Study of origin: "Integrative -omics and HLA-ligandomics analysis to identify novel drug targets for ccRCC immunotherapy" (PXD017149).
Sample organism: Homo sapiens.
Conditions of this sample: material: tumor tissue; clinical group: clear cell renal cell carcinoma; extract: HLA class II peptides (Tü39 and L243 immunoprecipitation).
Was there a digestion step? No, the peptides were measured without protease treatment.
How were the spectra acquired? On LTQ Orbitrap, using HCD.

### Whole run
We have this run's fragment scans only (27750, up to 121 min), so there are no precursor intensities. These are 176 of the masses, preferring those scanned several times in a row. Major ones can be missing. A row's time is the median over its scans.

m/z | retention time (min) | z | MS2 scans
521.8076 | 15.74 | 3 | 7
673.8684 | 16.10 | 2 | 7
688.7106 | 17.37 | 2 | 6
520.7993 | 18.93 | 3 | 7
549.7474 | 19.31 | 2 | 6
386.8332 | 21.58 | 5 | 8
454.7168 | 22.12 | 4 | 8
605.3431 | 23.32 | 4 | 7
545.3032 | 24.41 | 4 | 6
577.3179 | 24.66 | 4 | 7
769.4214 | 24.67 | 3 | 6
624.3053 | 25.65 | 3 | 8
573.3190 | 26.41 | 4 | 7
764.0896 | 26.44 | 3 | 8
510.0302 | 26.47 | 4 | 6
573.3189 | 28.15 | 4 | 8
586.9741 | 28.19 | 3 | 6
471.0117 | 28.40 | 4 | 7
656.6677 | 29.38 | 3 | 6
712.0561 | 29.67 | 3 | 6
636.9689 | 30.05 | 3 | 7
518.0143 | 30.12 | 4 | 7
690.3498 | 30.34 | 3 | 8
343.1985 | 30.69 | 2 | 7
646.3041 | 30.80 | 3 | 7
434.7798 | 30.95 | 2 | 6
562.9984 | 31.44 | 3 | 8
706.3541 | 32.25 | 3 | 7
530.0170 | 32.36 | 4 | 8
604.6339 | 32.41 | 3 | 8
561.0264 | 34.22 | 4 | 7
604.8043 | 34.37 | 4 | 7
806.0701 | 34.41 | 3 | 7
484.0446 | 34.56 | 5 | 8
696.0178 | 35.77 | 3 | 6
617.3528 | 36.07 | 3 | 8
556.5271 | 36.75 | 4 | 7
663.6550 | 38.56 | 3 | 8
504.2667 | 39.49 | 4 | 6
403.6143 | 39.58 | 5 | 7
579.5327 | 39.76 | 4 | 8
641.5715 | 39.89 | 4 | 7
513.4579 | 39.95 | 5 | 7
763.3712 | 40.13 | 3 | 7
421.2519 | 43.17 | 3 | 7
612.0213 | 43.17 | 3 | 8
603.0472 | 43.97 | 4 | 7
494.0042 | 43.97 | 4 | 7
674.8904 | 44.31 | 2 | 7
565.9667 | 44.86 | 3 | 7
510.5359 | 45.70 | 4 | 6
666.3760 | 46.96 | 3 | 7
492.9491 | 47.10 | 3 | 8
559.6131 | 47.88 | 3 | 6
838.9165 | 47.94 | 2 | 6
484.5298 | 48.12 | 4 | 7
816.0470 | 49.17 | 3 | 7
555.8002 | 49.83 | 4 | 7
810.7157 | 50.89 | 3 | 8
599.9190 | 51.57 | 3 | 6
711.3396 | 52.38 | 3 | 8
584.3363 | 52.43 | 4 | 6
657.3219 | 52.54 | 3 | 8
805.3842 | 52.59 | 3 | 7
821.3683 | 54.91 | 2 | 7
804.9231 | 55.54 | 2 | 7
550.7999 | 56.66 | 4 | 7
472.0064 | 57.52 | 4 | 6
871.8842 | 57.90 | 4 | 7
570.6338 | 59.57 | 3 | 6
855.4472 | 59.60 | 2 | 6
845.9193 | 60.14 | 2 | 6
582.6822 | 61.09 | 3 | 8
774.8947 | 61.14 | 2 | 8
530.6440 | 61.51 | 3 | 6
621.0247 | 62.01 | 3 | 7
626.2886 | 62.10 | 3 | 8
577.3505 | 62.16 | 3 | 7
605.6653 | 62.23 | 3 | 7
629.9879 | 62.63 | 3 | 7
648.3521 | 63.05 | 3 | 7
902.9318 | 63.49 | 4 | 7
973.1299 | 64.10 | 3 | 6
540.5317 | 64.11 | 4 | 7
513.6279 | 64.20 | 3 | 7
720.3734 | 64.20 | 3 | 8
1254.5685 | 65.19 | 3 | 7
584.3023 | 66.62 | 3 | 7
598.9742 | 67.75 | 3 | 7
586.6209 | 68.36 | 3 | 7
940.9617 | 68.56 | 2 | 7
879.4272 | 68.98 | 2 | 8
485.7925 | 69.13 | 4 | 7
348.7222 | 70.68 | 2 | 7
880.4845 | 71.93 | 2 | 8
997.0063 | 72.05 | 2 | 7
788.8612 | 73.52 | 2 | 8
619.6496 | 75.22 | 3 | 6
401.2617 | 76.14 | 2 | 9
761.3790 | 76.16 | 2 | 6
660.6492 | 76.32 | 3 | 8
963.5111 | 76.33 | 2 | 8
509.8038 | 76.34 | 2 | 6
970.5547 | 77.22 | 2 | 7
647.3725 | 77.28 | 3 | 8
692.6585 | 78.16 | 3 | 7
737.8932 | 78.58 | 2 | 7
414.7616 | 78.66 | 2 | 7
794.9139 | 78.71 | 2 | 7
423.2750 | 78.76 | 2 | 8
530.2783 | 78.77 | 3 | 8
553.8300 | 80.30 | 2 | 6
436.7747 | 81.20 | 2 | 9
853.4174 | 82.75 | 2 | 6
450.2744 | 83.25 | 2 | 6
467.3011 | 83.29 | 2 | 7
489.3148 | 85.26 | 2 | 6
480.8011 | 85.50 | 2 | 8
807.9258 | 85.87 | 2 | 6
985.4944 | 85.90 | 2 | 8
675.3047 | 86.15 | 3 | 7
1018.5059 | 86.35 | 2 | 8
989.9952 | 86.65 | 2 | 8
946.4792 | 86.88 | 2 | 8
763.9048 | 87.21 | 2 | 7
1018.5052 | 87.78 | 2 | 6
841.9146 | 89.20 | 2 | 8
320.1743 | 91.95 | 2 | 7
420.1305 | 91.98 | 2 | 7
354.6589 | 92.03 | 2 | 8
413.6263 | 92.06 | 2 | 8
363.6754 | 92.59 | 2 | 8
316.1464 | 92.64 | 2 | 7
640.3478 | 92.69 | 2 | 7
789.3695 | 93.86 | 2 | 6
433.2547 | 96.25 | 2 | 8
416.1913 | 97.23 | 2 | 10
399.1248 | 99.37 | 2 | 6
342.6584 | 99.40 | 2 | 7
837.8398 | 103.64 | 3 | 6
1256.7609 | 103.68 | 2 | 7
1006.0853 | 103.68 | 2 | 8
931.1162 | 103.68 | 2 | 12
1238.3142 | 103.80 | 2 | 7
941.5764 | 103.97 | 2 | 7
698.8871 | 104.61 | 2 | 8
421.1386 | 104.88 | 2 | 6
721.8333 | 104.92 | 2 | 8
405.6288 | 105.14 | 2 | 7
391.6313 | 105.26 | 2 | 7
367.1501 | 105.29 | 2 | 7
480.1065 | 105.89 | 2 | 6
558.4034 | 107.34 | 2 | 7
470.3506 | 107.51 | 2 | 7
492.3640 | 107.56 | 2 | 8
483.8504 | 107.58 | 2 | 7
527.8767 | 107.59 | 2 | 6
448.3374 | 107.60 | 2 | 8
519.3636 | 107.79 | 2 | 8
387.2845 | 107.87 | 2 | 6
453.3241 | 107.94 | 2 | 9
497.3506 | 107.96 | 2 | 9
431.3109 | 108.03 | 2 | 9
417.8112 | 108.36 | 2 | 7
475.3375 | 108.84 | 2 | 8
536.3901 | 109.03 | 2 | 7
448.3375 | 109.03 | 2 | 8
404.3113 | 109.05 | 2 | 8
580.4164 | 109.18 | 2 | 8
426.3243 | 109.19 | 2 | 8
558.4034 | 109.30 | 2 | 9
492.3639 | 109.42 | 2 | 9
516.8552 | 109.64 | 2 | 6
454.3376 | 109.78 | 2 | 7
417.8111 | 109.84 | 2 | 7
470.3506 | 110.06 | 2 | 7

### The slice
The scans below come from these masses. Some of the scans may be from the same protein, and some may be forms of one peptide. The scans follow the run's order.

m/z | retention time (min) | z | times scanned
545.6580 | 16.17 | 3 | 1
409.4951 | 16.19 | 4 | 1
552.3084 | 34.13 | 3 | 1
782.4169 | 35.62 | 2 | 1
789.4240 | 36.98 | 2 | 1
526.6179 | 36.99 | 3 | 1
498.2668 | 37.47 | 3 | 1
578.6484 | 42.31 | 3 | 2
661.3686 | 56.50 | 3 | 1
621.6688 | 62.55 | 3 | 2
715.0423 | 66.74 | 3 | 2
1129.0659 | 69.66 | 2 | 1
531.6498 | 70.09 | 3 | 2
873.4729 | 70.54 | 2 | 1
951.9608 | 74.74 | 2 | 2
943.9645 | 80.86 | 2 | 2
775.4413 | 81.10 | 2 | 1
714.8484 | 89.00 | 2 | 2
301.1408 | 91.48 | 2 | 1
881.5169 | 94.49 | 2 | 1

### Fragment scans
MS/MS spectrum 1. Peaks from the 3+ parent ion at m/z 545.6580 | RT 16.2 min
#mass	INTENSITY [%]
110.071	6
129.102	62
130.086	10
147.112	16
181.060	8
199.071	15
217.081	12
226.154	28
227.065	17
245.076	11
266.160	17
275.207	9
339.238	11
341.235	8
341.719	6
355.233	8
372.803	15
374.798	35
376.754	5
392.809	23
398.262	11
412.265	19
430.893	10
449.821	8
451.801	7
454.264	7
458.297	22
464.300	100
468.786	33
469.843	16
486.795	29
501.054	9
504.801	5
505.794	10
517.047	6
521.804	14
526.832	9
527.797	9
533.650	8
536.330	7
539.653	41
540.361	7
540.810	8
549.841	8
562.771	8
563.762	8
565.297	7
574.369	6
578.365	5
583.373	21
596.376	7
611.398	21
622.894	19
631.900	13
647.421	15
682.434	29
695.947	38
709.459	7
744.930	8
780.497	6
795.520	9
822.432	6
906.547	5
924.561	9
Peptide: EDPKIKEIAAKHKK 99%
Protein: Aldo-keto reductase family 1 member B10 (AKR1B10, O60218) (or a close relative)
Fragment ions: Imm-H = 110.071 | y1-H2O = 129.102 | y1-NH3 = 130.086 | y1 = 147.112 | a2 = 217.081 | b2-H2O = 227.065 | b2 = 245.076 | y2 = 275.207 | int(PKI) = 339.238 | y6(2+) = 341.719 | y7(2+) = 398.262 | y3 = 412.265 | int(DPKI) = 454.264 | y12(3+) = 464.300 | y9(2+) = 526.832 | parent-H2O(3+) = 539.653 | y4 = 540.361 | b5-H2O = 565.297 | y10-H2O(2+) = 574.369 | y10(2+) = 583.373 | int(PKIKE) = 596.376 | y5 = 611.398 | y11(2+) = 647.421 | y6 = 682.434 | y12(2+) = 695.947 | int(PKIKEI) = 709.459 | b13(2+) = 744.930 | y7 = 795.520 | b7-H2O = 822.432 | y8-H2O = 906.547 | y8 = 924.561

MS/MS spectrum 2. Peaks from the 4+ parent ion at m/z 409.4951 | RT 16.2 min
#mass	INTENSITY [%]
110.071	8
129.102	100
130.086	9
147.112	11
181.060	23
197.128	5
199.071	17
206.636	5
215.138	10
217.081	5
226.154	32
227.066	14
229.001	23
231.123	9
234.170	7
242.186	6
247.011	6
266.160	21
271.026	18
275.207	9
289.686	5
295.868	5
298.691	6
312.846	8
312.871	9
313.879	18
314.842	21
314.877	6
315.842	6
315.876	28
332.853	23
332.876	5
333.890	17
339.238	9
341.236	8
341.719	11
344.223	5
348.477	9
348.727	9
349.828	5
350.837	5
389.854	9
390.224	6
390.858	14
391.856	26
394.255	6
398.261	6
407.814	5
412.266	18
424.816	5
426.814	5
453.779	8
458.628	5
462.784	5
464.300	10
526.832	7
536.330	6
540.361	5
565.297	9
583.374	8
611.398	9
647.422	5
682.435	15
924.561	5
The same neutral mass as scan 1, in a different charge state and at about the same time. Shared peaks include that scan's y6, y6(2+), y7(2+), y8, y9(2+), y10(2+), y11(2+) and y12(3+).
Peptide: EDPKIKEIAAKHKK 99%
Protein: Aldo-keto reductase family 1 member B10 (AKR1B10, O60218) (or a close relative)
Fragment ions: Imm-H = 110.071 | y1-H2O = 129.102 | y1-NH3 = 130.086 | y1 = 147.112 | y3(2+) = 206.636 | a2 = 217.081 | b2-H2O = 227.066 | y2 = 275.207 | int(PKI) = 339.238 | y6(2+) = 341.719 | y12(4+) = 348.477 | y12(4+) isotope = 348.727 | y3-H2O = 394.255 | y7(2+) = 398.261 | y3 = 412.266 | y8-H2O(2+) = 453.779 | y8(2+) = 462.784 | y12(3+) = 464.300 | y9(2+) = 526.832 | y4 = 540.361 | b5-H2O = 565.297 | y10(2+) = 583.374 | y5 = 611.398 | y11(2+) = 647.422 | y6 = 682.435 | y8 = 924.561

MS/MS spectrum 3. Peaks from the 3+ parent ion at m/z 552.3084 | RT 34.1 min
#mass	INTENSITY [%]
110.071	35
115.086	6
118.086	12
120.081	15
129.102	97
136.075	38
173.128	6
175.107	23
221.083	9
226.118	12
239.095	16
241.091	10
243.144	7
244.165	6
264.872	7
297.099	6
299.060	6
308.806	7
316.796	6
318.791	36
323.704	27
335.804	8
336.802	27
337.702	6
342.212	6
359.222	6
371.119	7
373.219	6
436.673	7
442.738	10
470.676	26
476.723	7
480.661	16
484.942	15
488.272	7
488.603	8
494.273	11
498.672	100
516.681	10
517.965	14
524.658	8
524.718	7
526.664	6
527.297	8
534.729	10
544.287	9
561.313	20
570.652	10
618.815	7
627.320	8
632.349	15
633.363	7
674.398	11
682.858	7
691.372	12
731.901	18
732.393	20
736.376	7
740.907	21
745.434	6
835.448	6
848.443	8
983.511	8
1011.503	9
Peptide: KRFEIACYKNKVVG 99%
Protein: Ribosome maturation protein SBDS (SBDS, Q9Y3A5)
Fragment ions: Imm-F = 120.081 | Imm-Y = 136.075 | y2 = 175.107 | b5(2+) = 337.702 | int(NKV) = 342.212 | b6(2+) = 373.219 | b4-NH3 = 544.287 | b4 = 561.313 | b10-NH3(2+) = 618.815 | b10(2+) = 627.320 | b5 = 674.398 | b11-NH3(2+) = 682.858 | b11(2+) = 691.372 | b12-H2O(2+) = 731.901 | b12-NH3(2+) = 732.393 | b12(2+) = 740.907 | b6 = 745.434 | b7 = 848.443 | a8 = 983.511 | b8 = 1011.503

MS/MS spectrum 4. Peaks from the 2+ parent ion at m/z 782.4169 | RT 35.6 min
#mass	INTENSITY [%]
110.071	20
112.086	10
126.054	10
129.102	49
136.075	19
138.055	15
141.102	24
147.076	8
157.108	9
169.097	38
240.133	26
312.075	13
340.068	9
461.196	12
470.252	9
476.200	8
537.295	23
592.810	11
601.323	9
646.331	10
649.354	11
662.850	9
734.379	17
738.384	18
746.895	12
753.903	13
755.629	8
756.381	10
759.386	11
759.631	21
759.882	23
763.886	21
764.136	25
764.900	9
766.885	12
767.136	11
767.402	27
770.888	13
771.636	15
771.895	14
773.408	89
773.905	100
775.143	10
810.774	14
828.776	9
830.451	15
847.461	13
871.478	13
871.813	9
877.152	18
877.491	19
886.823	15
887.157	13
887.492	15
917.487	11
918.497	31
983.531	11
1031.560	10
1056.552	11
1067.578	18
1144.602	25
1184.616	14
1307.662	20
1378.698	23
Peptide: APAYSRALSRQLSSG 99%
Protein: Heat shock protein beta-1 (HSPB1, P04792)
Fragment ions: Imm-R-NH3 = 112.086 | Imm-Y = 136.075 | a2 = 141.102 | b2 = 169.097 | b3 = 240.133 | b10(2+) = 537.295 | b11-NH3(2+) = 592.810 | b11(2+) = 601.323 | b6 = 646.331 | b12-NH3(2+) = 649.354 | y12(2+) = 662.850 | y7 = 734.379 | y14-NH3(2+) = 738.384 | y14(2+) = 746.895 | parent-H2O(2+) = 773.408 | parent-NH3(2+) = 773.905 | b8 = 830.451 | y8 = 847.461 | b9 = 917.487 | y9 = 918.497 | b10-NH3 = 1056.552 | y11-NH3 = 1144.602 | b11-NH3 = 1184.616 | y12-NH3 = 1307.662 | y13-NH3 = 1378.698

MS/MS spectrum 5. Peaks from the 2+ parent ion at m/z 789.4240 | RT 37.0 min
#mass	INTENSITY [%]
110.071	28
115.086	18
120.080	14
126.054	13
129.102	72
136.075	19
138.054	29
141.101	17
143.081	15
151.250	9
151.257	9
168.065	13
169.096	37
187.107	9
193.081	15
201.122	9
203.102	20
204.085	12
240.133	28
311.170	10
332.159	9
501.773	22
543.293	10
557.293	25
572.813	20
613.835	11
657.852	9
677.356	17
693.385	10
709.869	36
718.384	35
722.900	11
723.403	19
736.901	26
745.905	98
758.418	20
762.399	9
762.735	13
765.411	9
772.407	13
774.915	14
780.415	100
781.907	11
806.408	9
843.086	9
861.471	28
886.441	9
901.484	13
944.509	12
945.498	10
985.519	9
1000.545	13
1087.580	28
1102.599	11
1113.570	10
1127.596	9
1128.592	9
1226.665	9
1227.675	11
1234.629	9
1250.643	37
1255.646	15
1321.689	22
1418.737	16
Peptide: AAPAYSRALSRQLSS 99%
Protein: Heat shock protein beta-1 (HSPB1, P04792)
Fragment ions: a2 = 115.086 | Imm-Y = 136.075 | int(AP-CO) = 141.101 | b2 = 143.081 | int(AP) = 169.096 | y2 = 193.081 | int(LS) = 201.122 | b3 = 240.133 | b4 = 311.170 | int(PAY) = 332.159 | b11(2+) = 572.813 | y6 = 677.356 | b13(2+) = 693.385 | y13-NH3(2+) = 709.869 | y13(2+) = 718.384 | b14(2+) = 736.901 | parent-H2O(2+) = 780.415 | y8 = 861.471 | b9 = 901.484 | y9-NH3 = 1000.545 | y10-NH3 = 1087.580 | b11-NH3 = 1127.596 | b11-NH3 isotope = 1128.592 | y11-NH3 = 1250.643 | b12-NH3 = 1255.646 | y12-NH3 = 1321.689 | y13-NH3 = 1418.737

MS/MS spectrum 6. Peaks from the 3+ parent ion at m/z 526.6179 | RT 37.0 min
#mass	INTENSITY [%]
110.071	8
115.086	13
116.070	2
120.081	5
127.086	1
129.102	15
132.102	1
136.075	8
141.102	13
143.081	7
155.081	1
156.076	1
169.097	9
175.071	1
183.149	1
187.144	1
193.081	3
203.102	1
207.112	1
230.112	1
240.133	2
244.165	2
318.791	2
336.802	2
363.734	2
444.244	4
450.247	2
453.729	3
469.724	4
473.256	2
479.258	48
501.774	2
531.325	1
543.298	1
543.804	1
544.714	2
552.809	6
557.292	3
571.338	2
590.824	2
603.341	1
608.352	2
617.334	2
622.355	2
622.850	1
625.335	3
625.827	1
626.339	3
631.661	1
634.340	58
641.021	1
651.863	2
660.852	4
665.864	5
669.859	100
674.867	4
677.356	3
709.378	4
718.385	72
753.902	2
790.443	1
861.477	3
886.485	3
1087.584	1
The same neutral mass as scan 5, in a different charge state and at about the same time. Shared peaks include scan 5's b2, b3, y2, y6, y8 and y13(2+).
Peptide: AAPAYSRALSRQLSS 99%
Protein: Heat shock protein beta-1 (HSPB1, P04792)
Fragment ions: a2 = 115.086 | Imm-Y = 136.075 | int(AP-CO) = 141.102 | b2 = 143.081 | int(AP) = 169.097 | y2-H2O = 175.071 | y2 = 193.081 | b3 = 240.133 | y13(3+) = 479.258 | y10-H2O(2+) = 543.804 | y10(2+) = 552.809 | y11-H2O(2+) = 625.335 | y11-NH3(2+) = 625.827 | y11(2+) = 634.340 | y12-H2O(2+) = 660.852 | y12(2+) = 669.859 | y6 = 677.356 | y13-H2O(2+) = 709.378 | y13(2+) = 718.385 | y14(2+) = 753.902 | y7 = 790.443 | y8 = 861.477 | y10-NH3 = 1087.584

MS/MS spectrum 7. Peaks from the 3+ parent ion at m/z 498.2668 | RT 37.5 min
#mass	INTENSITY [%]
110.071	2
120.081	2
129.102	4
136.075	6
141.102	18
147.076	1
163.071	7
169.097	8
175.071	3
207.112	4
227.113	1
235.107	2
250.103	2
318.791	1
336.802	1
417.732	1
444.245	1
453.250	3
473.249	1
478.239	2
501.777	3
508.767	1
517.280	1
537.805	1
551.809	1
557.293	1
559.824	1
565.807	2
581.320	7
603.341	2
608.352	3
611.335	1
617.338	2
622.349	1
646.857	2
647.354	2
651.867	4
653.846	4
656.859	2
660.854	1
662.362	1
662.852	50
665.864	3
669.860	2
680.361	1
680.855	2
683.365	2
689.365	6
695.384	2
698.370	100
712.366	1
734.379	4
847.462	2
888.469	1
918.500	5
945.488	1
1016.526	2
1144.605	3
Compared with scan 4, this peptide measures about 71.04 Da lighter. The peaks in common include scan 4's y7, y8, y9 and y12(2+). Shifted by that mass, divided by the ion's charge: that scan's b3 to 169.097 (b2 here), b10(2+) to 501.777 (b9(2+) here), b11(2+) to 565.807 (b10(2+) here).
Peptide: PAYSRALSRQLSSG 99%
Protein: Heat shock protein beta-1 (HSPB1, P04792)
Fragment ions: Imm-Y = 136.075 | a2 = 141.102 | int(SS-CO) = 147.076 | y2 = 163.071 | b2 = 169.097 | int(SS) = 175.071 | int(AY-CO) = 207.112 | int(AY) = 235.107 | y3 = 250.103 | int(AYSR) = 478.239 | b9(2+) = 501.777 | y10(2+) = 537.805 | b10(2+) = 565.807 | y11(2+) = 581.320 | b11(2+) = 622.349 | y12-H2O(2+) = 653.846 | b12-H2O(2+) = 656.859 | y12(2+) = 662.852 | b12(2+) = 665.864 | y13-H2O(2+) = 689.365 | y13(2+) = 698.370 | y7 = 734.379 | y8 = 847.462 | y9 = 918.500 | y11-NH3 = 1144.605

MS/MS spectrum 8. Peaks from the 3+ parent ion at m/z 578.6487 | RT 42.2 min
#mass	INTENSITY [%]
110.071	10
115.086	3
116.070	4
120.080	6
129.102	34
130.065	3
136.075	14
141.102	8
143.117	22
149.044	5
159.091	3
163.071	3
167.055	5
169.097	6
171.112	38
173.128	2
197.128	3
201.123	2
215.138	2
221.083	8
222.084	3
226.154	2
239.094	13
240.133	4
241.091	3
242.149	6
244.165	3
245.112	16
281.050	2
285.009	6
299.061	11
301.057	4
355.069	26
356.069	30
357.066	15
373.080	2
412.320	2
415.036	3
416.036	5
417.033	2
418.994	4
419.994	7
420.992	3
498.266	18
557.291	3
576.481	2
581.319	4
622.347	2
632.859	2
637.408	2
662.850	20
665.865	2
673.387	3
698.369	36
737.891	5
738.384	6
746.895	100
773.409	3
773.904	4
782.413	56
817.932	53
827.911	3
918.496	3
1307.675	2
Against scan 4, this peptide measures about 170.11 Da heavier. The peaks in common include that scan's y9, y12(2+) and y14(2+). Shifted by that mass, divided by the ion's charge: that scan's b10(2+) to 622.347 (b12(2+) here).
Peptide: VAAPAYSRALSRQLSSG 99%
Protein: Heat shock protein beta-1 (HSPB1, P04792)
Fragment ions: Imm-Y = 136.075 | int(AP-CO) = 141.102 | a2 = 143.117 | y2 = 163.071 | int(AP) = 169.097 | b2 = 171.112 | int(LS-CO) = 173.128 | int(LS) = 201.123 | int(AAP) = 240.133 | b3 = 242.149 | y14(3+) = 498.266 | y11(2+) = 581.319 | b12(2+) = 622.347 | y12(2+) = 662.850 | y13(2+) = 698.369 | y14-H2O(2+) = 737.891 | y14-NH3(2+) = 738.384 | y14(2+) = 746.895 | y15-H2O(2+) = 773.409 | y15-NH3(2+) = 773.904 | y15(2+) = 782.413 | y16(2+) = 817.932 | y9 = 918.496 | y12-NH3 = 1307.675

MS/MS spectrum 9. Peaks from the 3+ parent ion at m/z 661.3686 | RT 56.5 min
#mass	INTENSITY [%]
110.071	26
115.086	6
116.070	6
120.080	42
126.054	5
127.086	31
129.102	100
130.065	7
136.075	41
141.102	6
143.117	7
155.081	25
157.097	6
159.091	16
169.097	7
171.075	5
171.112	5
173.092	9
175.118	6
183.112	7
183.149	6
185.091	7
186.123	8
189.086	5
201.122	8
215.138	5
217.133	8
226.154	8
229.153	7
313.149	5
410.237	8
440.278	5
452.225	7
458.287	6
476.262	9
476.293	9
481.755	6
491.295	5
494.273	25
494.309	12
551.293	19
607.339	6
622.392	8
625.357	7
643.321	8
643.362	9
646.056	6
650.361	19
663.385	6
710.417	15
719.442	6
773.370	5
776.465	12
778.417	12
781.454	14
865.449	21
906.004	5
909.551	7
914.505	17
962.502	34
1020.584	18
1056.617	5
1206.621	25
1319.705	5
Peptide: GPPPSKVLPFPSQVVYNR 99%
Protein: Uronyl 2-sulfotransferase (UST, Q9Y2C2)
Fragment ions: Imm-F = 120.080 | a2 = 127.086 | Imm-Y = 136.075 | b2 = 155.081 | int(PS-CO) = 157.097 | y1 = 175.118 | int(PS) = 185.091 | int(PSQ) = 313.149 | int(PPSK) = 410.237 | y3 = 452.225 | y8(2+) = 481.755 | y4 = 551.293 | int(PPSKVL) = 622.392 | y5 = 650.361 | b7 = 663.385 | b8 = 776.465 | y6 = 778.417 | y7 = 865.449 | y16(2+) = 914.505 | y8 = 962.502 | b10 = 1020.584 | y10 = 1206.621 | y11 = 1319.705

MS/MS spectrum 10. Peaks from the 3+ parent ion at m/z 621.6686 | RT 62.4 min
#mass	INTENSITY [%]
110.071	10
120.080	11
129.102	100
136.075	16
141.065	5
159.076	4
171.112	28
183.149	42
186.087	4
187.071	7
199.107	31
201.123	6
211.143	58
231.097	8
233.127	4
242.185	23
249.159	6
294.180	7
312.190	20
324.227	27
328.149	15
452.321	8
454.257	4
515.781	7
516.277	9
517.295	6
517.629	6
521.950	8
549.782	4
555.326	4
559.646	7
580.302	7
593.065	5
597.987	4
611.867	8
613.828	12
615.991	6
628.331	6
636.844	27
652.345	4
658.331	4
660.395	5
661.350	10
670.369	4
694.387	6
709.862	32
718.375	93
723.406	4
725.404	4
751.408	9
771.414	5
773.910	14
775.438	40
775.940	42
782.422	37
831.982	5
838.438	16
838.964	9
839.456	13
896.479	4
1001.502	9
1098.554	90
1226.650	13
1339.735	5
Peptide: ADLKYIEACARRIVQN 90%
Protein: UDP-glucose 6-dehydrogenase (UGDH, O60701)
Fragment ions: Imm-Y = 136.075 | a2 = 159.076 | b2 = 187.071 | y9(2+) = 515.781 | y13(3+) = 521.950 | y14(3+) = 559.646 | y10(2+) = 580.302 | y15(3+) = 597.987 | parent-NH3(3+) = 615.991 | y11-NH3(2+) = 628.331 | y11(2+) = 636.844 | y12-NH3(2+) = 709.862 | y12(2+) = 718.375 | y13-NH3(2+) = 773.910 | y13(2+) = 782.422 | y14(2+) = 838.964 | y15(2+) = 896.479
Looks chimeric with: TPLPLIKPYSGPRLPPD, 3+, precursor 621.02. Ions: b2 = 199.107 | y2 = 231.097 | b3 = 312.190 | y3 = 328.149 | y6 = 694.387 | y7 = 751.408 | y8 = 838.438 | y9 = 1001.502 | y10 = 1098.554 | y11 = 1226.650 | y12 = 1339.735

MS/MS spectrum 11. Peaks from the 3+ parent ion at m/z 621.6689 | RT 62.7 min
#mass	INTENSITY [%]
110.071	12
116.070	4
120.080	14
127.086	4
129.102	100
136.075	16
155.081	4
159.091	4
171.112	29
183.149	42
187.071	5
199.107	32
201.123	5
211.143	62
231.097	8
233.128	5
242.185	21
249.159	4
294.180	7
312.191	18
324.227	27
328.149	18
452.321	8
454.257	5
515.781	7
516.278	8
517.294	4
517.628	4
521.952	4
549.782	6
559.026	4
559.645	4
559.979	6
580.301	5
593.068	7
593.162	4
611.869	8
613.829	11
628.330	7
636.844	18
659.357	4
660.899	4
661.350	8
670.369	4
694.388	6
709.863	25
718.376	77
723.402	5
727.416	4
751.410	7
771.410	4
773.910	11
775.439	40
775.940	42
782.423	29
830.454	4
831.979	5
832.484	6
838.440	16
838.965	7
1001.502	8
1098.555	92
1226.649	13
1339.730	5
The same precursor as scan 10 and at about the same time. Recurring here: that scan's y9(2+), y10(2+), y11(2+), y12(2+), y13(2+), y13(3+), y14(2+) and y14(3+).
Peptide: ADLKYIEACARRIVQN 90%
Protein: UDP-glucose 6-dehydrogenase (UGDH, O60701)
Fragment ions: Imm-Y = 136.075 | b2 = 187.071 | y9(2+) = 515.781 | y9(2+) isotope = 516.278 | y13(3+) = 521.952 | y14(3+) = 559.645 | y14(3+) isotope = 559.979 | y10(2+) = 580.301 | y11-NH3(2+) = 628.330 | y11(2+) = 636.844 | y12-NH3(2+) = 709.863 | y12(2+) = 718.376 | y13-NH3(2+) = 773.910 | y13(2+) = 782.423 | y14-NH3(2+) = 830.454 | y14(2+) = 838.965
Looks chimeric with: TPLPLIKPYSGPRLPPD, 3+, precursor 621.02. Ions: b2 = 199.107 | y2 = 231.097 | b3 = 312.191 | y3 = 328.149 | y6 = 694.388 | y7 = 751.410 | y8 = 838.440 | y9 = 1001.502 | y10 = 1098.555 | y11 = 1226.649 | y12 = 1339.730

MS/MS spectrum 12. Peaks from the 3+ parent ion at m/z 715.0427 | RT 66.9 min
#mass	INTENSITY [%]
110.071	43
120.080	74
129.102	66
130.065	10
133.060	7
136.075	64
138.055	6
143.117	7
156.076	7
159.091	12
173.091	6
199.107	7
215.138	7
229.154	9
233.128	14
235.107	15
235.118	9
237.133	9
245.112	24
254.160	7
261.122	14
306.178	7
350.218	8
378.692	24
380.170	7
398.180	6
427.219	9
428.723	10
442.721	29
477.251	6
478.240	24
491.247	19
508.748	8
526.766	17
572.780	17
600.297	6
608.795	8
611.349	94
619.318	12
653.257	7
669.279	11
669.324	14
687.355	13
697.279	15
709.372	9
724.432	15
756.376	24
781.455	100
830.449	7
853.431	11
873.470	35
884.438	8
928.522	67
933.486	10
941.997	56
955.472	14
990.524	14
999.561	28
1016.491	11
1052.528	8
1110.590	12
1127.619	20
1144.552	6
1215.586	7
Peptide: YPHSRLFDQAFGLPRLPE 99%
Protein: Heat shock protein beta-1 (HSPB1, P04792)
Fragment ions: Imm-H = 110.071 | Imm-F = 120.080 | Imm-Y = 136.075 | a2 = 233.128 | int(PH) = 235.118 | y2 = 245.112 | int(PR) = 254.160 | b2 = 261.122 | y5(2+) = 306.178 | b3-H2O = 380.170 | b3 = 398.180 | b7-NH3(2+) = 442.721 | b8(2+) = 508.748 | b9(2+) = 572.780 | y5 = 611.349 | y6 = 724.432 | y7 = 781.455 | y15(2+) = 873.470 | b7-NH3 = 884.438 | y8 = 928.522 | y16-NH3(2+) = 933.486 | y16(2+) = 941.997 | y17(2+) = 990.524 | y9 = 999.561 | b8 = 1016.491 | y10-NH3 = 1110.590 | y10 = 1127.619 | b9 = 1144.552 | b10 = 1215.586

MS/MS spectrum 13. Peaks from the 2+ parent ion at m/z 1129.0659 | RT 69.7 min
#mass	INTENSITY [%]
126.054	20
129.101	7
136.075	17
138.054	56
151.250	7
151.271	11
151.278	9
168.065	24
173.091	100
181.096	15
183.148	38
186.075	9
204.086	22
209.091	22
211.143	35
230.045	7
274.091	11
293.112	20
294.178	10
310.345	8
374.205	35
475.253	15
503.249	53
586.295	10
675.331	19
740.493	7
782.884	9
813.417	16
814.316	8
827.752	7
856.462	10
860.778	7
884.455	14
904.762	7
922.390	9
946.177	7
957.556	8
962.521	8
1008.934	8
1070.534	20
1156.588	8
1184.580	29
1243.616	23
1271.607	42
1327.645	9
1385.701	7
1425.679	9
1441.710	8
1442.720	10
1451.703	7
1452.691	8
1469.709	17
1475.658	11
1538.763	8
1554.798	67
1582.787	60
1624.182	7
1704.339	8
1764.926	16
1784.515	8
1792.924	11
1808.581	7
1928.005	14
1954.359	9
Peptide: VNESRINAWNSPTLPIYEPG 99%
Protein: UDP-glucose 6-dehydrogenase (UGDH, O60701)
Fragment ions: Imm-Y = 136.075 | y2 = 173.091 | int(PIY) = 374.205 | int(PIYE) = 503.249 | b5 = 586.295 | y6 = 675.331 | b7 = 813.417 | a8 = 856.462 | b8 = 884.455 | b9 = 1070.534 | a10 = 1156.588 | b10 = 1184.580 | a11 = 1243.616 | b11 = 1271.607 | a13 = 1441.710 | a13 isotope = 1442.720 | b13-H2O = 1451.703 | b13-NH3 = 1452.691 | b13 = 1469.709 | a14 = 1554.798 | b14 = 1582.787 | a16 = 1764.926 | b16 = 1792.924

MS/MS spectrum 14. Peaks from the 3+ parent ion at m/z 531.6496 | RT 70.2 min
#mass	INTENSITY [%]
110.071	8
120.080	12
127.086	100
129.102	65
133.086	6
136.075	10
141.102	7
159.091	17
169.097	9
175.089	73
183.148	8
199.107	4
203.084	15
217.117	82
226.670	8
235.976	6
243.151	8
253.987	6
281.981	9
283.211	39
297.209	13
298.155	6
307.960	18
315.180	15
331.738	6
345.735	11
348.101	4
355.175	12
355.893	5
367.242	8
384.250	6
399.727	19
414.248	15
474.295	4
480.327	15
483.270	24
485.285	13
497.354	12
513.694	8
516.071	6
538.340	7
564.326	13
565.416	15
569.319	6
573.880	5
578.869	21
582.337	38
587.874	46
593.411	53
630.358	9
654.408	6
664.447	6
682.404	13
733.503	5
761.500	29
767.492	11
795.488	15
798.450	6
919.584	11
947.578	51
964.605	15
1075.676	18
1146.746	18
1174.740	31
Peptide: AMPLRLLPAWKVPT 90%
Protein: Metalloreductase STEAP3 (STEAP3, Q658P3)
Fragment ions: Imm-W = 159.091 | a2 = 175.089 | y2-H2O = 199.107 | b2 = 203.084 | y2 = 217.117 | int(PAW) = 355.175 | int(PLR) = 367.242 | y7(2+) = 399.727 | int(WKV) = 414.248 | int(PLRL) = 480.327 | int(PAWK) = 483.270 | int(AWKV) = 485.285 | b5 = 569.319 | int(PAWKV) = 582.337 | int(PLRLL) = 593.411 | y5 = 630.358 | a6 = 654.408 | b6 = 682.404 | a7 = 767.492 | b7 = 795.488 | y7 = 798.450

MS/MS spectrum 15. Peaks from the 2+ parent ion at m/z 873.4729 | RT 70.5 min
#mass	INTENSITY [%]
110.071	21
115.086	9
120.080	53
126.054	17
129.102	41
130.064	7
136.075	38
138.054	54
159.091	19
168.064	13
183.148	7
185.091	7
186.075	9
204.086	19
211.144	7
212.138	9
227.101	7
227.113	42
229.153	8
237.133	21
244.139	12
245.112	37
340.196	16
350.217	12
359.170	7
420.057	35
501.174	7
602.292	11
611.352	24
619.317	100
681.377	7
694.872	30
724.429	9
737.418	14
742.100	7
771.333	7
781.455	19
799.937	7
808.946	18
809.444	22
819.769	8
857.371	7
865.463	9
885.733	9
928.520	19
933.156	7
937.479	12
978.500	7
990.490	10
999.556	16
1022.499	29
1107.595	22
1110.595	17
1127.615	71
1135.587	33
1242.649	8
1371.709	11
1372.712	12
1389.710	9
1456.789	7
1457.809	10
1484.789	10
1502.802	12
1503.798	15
Against scan 12, this peptide measures about 397.18 Da lighter. The peaks in common include that scan's y2, y5, y6, y7, y8, y9 and y10. Moved by the same mass: scan 12's b8 to 619.317 (b5 here).
Peptide: SRLFDQAFGLPRLPE 99%
Protein: Heat shock protein beta-1 (HSPB1, P04792)
Fragment ions: Imm-F = 120.080 | int(LP-CO) = 183.148 | int(LP) = 211.144 | y2-H2O = 227.101 | b2-NH3 = 227.113 | b2 = 244.139 | y2 = 245.112 | b3-NH3 = 340.196 | b5-NH3 = 602.292 | y5 = 611.352 | b5 = 619.317 | b12(2+) = 694.872 | y6 = 724.429 | y7 = 781.455 | b14(2+) = 799.937 | y8 = 928.520 | y9 = 999.556 | b9 = 1022.499 | a10 = 1107.595 | y10-NH3 = 1110.595 | y10 = 1127.615 | b10 = 1135.587 | y11 = 1242.649 | b12-NH3 = 1371.709 | b12-NH3 isotope = 1372.712 | y12 = 1389.710 | b13-NH3 = 1484.789 | y13 = 1502.802 | y13 isotope = 1503.798

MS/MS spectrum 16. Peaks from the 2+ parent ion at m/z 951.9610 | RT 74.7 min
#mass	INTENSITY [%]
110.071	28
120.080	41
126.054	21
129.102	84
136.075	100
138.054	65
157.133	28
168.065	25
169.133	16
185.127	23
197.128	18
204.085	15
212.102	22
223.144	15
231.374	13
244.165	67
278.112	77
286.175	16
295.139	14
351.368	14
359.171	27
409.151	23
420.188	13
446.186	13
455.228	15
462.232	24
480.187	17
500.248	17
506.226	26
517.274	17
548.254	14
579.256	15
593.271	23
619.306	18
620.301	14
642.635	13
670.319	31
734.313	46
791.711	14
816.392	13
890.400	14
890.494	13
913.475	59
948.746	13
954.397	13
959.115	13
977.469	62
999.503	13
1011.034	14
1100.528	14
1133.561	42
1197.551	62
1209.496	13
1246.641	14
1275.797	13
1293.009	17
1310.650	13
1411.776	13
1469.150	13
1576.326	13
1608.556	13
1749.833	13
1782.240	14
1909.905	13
Peptide: AIYNMIGYPNFIM(ox)DPK 99%
Protein: Endothelin-converting enzyme 1 (ECE1, P42892)
Fragment ions: Imm-F = 120.080 | y1-H2O = 129.102 | Imm-Y = 136.075 | a2 = 157.133 | b2 = 185.127 | y2 = 244.165 | int(NMI) = 359.171 | int(YNM) = 409.151 | b4 = 462.232 | y4 = 506.226 | b5 = 593.271 | y5 = 619.306 | int(PNFIM(ox)D) = 734.313 | y8-CH4SO = 913.475 | y8 = 977.469 | y10-CH4SO = 1133.561 | y10 = 1197.551 | y11-CH4SO = 1246.641 | y11 = 1310.650

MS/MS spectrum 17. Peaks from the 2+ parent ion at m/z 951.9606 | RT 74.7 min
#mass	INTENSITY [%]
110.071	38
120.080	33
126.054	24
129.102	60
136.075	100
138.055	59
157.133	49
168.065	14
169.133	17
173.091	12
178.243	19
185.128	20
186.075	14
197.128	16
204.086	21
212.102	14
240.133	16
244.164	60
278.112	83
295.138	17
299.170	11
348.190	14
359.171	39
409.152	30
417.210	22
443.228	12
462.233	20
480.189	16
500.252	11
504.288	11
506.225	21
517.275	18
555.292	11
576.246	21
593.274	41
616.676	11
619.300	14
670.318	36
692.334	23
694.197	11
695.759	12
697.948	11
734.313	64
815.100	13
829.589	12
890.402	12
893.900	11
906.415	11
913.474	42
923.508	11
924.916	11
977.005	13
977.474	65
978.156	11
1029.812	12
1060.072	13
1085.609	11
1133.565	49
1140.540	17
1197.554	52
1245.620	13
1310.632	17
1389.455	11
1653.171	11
The same precursor as scan 16 and at about the same time. Recurring here: scan 16's b2, b4, b5, y2, y4, y8, y10 and y11.
Peptide: AIYNMIGYPNFIM(ox)DPK 99%
Protein: Endothelin-converting enzyme 1 (ECE1, P42892)
Fragment ions: Imm-F = 120.080 | y1-H2O = 129.102 | Imm-Y = 136.075 | a2 = 157.133 | b2 = 185.128 | y2 = 244.164 | b3 = 348.190 | int(NMI) = 359.171 | int(YNM) = 409.152 | b4 = 462.233 | y4 = 506.225 | b5-NH3 = 576.246 | b5 = 593.274 | int(PNFIM(ox)D) = 734.313 | y8-CH4SO = 913.474 | y8 = 977.474 | y10-CH4SO = 1133.565 | y9 = 1140.540 | y10 = 1197.554 | y11 = 1310.632

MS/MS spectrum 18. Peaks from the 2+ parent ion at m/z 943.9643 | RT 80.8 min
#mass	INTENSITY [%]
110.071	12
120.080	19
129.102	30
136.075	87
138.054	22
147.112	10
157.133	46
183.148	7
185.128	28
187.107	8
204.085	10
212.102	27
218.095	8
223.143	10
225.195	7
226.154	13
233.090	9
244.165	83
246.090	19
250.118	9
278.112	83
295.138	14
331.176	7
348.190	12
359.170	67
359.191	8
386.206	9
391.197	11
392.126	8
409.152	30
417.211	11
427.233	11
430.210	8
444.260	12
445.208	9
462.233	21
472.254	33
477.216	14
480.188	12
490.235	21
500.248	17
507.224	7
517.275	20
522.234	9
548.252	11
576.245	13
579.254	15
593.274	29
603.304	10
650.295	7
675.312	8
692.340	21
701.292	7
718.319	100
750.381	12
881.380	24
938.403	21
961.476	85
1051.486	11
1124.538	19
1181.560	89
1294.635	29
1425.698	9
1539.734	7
Against scan 17, the neutral mass is about 15.99 Da lighter. The peaks in common include that scan's b2, b3, b4, b5 and y2. Moved by the same mass: that scan's y4 to 490.235, y8 to 961.476, y9 to 1124.538, y10 to 1181.560, y11 to 1294.635.
Peptide: AIYNMIGYPNFIMDPK 99%
Protein: Endothelin-converting enzyme 1 (ECE1, P42892)
Fragment ions: Imm-F = 120.080 | y1-H2O = 129.102 | Imm-Y = 136.075 | y1 = 147.112 | a2 = 157.133 | b2 = 185.128 | int(PN) = 212.102 | int(NM-CO) = 218.095 | y2-H2O = 226.154 | y2 = 244.165 | int(NM) = 246.090 | int(YN-CO) = 250.118 | int(YN) = 278.112 | b3 = 348.190 | int(PNF) = 359.170 | y3 = 359.191 | int(IYN) = 391.197 | int(YNM) = 409.152 | b4-NH3 = 445.208 | b4 = 462.233 | int(PNFI) = 472.254 | y4 = 490.235 | int(FIMD) = 507.224 | int(IYNM) = 522.234 | b5-NH3 = 576.245 | b5 = 593.274 | int(PNFIMD) = 718.319 | y6 = 750.381 | y8 = 961.476 | y9 = 1124.538 | y10 = 1181.560 | y11 = 1294.635 | y13 = 1539.734

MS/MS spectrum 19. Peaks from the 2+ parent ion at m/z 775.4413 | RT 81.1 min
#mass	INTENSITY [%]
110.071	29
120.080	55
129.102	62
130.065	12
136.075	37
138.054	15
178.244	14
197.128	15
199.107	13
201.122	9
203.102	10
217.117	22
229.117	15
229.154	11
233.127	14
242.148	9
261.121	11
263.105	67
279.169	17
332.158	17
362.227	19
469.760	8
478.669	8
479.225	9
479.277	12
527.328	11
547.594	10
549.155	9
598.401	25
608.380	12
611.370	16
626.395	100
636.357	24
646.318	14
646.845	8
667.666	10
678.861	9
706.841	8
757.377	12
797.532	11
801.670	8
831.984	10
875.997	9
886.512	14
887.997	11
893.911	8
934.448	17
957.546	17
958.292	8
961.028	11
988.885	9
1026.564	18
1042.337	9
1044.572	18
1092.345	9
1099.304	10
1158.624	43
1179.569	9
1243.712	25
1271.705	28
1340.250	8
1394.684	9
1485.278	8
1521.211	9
Peptide: RSGLIVPYASNLIF 99%
Protein: Multiple inositol polyphosphate phosphatase 1 (MINPP1, Q9UNW1)
Fragment ions: Imm-F = 120.080 | Imm-Y = 136.075 | y2 = 279.169 | int(PYA) = 332.158 | b7(2+) = 362.227 | b9(2+) = 479.277 | b5 = 527.328 | a6 = 598.401 | b6-H2O = 608.380 | b6 = 626.395 | b12(2+) = 636.357 | int(PYASNL) = 646.318 | b8 = 886.512 | b9 = 957.546 | b10-H2O = 1026.564 | b10 = 1044.572 | b11 = 1158.624 | a12 = 1243.712 | b12 = 1271.705

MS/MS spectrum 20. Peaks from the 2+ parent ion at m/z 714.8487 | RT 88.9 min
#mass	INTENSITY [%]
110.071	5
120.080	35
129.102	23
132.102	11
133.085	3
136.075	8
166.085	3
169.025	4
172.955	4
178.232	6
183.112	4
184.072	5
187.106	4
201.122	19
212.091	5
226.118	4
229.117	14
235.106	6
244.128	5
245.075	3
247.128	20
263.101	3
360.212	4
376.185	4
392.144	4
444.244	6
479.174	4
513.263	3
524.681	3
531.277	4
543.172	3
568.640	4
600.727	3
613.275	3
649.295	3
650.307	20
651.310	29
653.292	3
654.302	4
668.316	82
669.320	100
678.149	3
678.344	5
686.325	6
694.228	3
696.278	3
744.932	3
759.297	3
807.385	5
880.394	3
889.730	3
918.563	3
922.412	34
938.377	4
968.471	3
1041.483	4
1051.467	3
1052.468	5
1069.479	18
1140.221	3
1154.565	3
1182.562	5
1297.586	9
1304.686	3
Peptide: KDSLSFEDFLDL 99%
Protein: Calcium and integrin-binding protein 1 (CIB1, Q99828)
Fragment ions: Imm-F = 120.080 | y1 = 132.102 | b2-H2O = 226.118 | y2-H2O = 229.117 | b2 = 244.128 | y2 = 247.128 | y3 = 360.212 | int(DFL) = 376.185 | int(FED) = 392.144 | b4 = 444.244 | int(SFED) = 479.174 | b5-H2O = 513.263 | b5 = 531.277 | b11(2+) = 649.295 | b6 = 678.344 | b7 = 807.385 | b8 = 922.412 | a9 = 1041.483 | b9-H2O = 1051.467 | b9 = 1069.479 | a10 = 1154.565 | b10 = 1182.562 | b11 = 1297.586

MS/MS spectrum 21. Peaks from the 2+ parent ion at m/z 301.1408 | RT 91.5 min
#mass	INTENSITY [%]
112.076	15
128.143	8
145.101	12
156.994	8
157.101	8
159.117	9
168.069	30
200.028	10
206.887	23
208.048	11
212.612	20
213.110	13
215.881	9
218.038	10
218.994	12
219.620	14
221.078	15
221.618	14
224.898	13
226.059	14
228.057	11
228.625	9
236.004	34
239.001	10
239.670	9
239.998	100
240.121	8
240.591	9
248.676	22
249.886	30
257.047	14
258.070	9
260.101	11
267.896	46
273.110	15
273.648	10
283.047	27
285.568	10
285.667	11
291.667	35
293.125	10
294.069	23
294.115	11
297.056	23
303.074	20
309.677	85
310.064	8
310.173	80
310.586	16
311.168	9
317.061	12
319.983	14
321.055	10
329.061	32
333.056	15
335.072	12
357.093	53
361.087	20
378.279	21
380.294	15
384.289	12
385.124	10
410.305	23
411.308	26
Peptide: no reliable match

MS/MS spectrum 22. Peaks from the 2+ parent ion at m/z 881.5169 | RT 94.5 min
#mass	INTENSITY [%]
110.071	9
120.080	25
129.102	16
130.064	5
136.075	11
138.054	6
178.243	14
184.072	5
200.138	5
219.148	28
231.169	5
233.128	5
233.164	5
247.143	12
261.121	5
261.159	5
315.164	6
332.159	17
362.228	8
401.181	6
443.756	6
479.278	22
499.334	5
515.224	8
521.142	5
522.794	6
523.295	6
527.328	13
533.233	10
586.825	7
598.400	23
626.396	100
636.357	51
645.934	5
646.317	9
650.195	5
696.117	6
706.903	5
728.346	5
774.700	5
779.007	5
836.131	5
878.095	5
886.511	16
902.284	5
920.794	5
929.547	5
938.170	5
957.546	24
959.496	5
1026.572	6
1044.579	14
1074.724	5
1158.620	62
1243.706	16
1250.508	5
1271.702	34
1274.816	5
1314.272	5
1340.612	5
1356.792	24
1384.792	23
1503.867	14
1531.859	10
Relative to scan 19, this peptide measures about 212.15 Da heavier. The peaks in common include scan 19's b6, b8, b9, b9(2+), b10, b11, b12 and b12(2+).
Peptide: RSGLIVPYASNLIFVL 99%
Protein: Multiple inositol polyphosphate phosphatase 1 (MINPP1, Q9UNW1)
Fragment ions: Imm-F = 120.080 | Imm-Y = 136.075 | int(FV-CO) = 219.148 | y2 = 231.169 | int(PY-CO) = 233.128 | int(IF-CO) = 233.164 | int(FV) = 247.143 | int(PY) = 261.121 | int(IF) = 261.159 | int(SNL) = 315.164 | int(PYA) = 332.159 | b8(2+) = 443.756 | b9(2+) = 479.278 | a5 = 499.334 | b10(2+) = 522.794 | b10(2+) isotope = 523.295 | b5 = 527.328 | int(PYASN) = 533.233 | a6 = 598.400 | b6 = 626.396 | b12(2+) = 636.357 | int(PYASNL) = 646.317 | b8 = 886.511 | b9 = 957.546 | b10-H2O = 1026.572 | b10 = 1044.579 | b11 = 1158.620 | a12 = 1243.706 | b12 = 1271.702 | a13 = 1356.792 | b13 = 1384.792 | a14 = 1503.867 | b14 = 1531.859

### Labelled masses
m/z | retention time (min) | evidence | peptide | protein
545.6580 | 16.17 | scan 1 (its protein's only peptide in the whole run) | EDPKIKEIAAKHKK | AKR1B10 (or a close relative) (rests on one peptide)
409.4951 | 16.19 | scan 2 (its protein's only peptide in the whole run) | EDPKIKEIAAKHKK | AKR1B10 (or a close relative) (rests on one peptide)
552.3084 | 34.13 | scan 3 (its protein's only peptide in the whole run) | KRFEIACYKNKVVG | SBDS (rests on one peptide)
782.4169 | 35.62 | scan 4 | APAYSRALSRQLSSG | HSPB1
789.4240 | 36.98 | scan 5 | AAPAYSRALSRQLSS | HSPB1
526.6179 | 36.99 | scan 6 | AAPAYSRALSRQLSS | HSPB1
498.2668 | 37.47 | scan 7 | PAYSRALSRQLSSG | HSPB1
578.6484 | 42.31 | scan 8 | VAAPAYSRALSRQLSSG | HSPB1
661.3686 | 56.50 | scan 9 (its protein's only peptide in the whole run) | GPPPSKVLPFPSQVVYNR | UST (rests on one peptide)
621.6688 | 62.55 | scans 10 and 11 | ADLKYIEACARRIVQN | UGDH
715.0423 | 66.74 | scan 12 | YPHSRLFDQAFGLPRLPE | HSPB1
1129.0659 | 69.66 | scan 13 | VNESRINAWNSPTLPIYEPG | UGDH
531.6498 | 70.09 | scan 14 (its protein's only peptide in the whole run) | AMPLRLLPAWKVPT | STEAP3 (rests on one peptide)
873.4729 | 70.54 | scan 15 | SRLFDQAFGLPRLPE | HSPB1
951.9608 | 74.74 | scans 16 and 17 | AIYNMIGYPNFIM(ox)DPK | ECE1
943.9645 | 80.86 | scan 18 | AIYNMIGYPNFIMDPK | ECE1
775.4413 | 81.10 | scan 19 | RSGLIVPYASNLIF | MINPP1
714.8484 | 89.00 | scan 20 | KDSLSFEDFLDL | CIB1
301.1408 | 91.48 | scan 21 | unknown | -
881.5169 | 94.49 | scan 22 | RSGLIVPYASNLIFVL | MINPP1

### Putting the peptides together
- Scans 4, 5, 6, 7, 8, 12 and 15: 6 peptides of Heat shock protein beta-1 (HSPB1, P04792). These scans cover residues 23-40 and 68-84 of its 205 residues.
- Scans 10, 11 and 13: 2 peptides of UDP-glucose 6-dehydrogenase (UGDH, O60701). These scans cover residues 37-56 and 104-119 of its 494 residues.
- Scans 19 and 22: 2 peptides of Multiple inositol polyphosphate phosphatase 1 (MINPP1, Q9UNW1). These scans cover residues 404-419 of its 487 residues.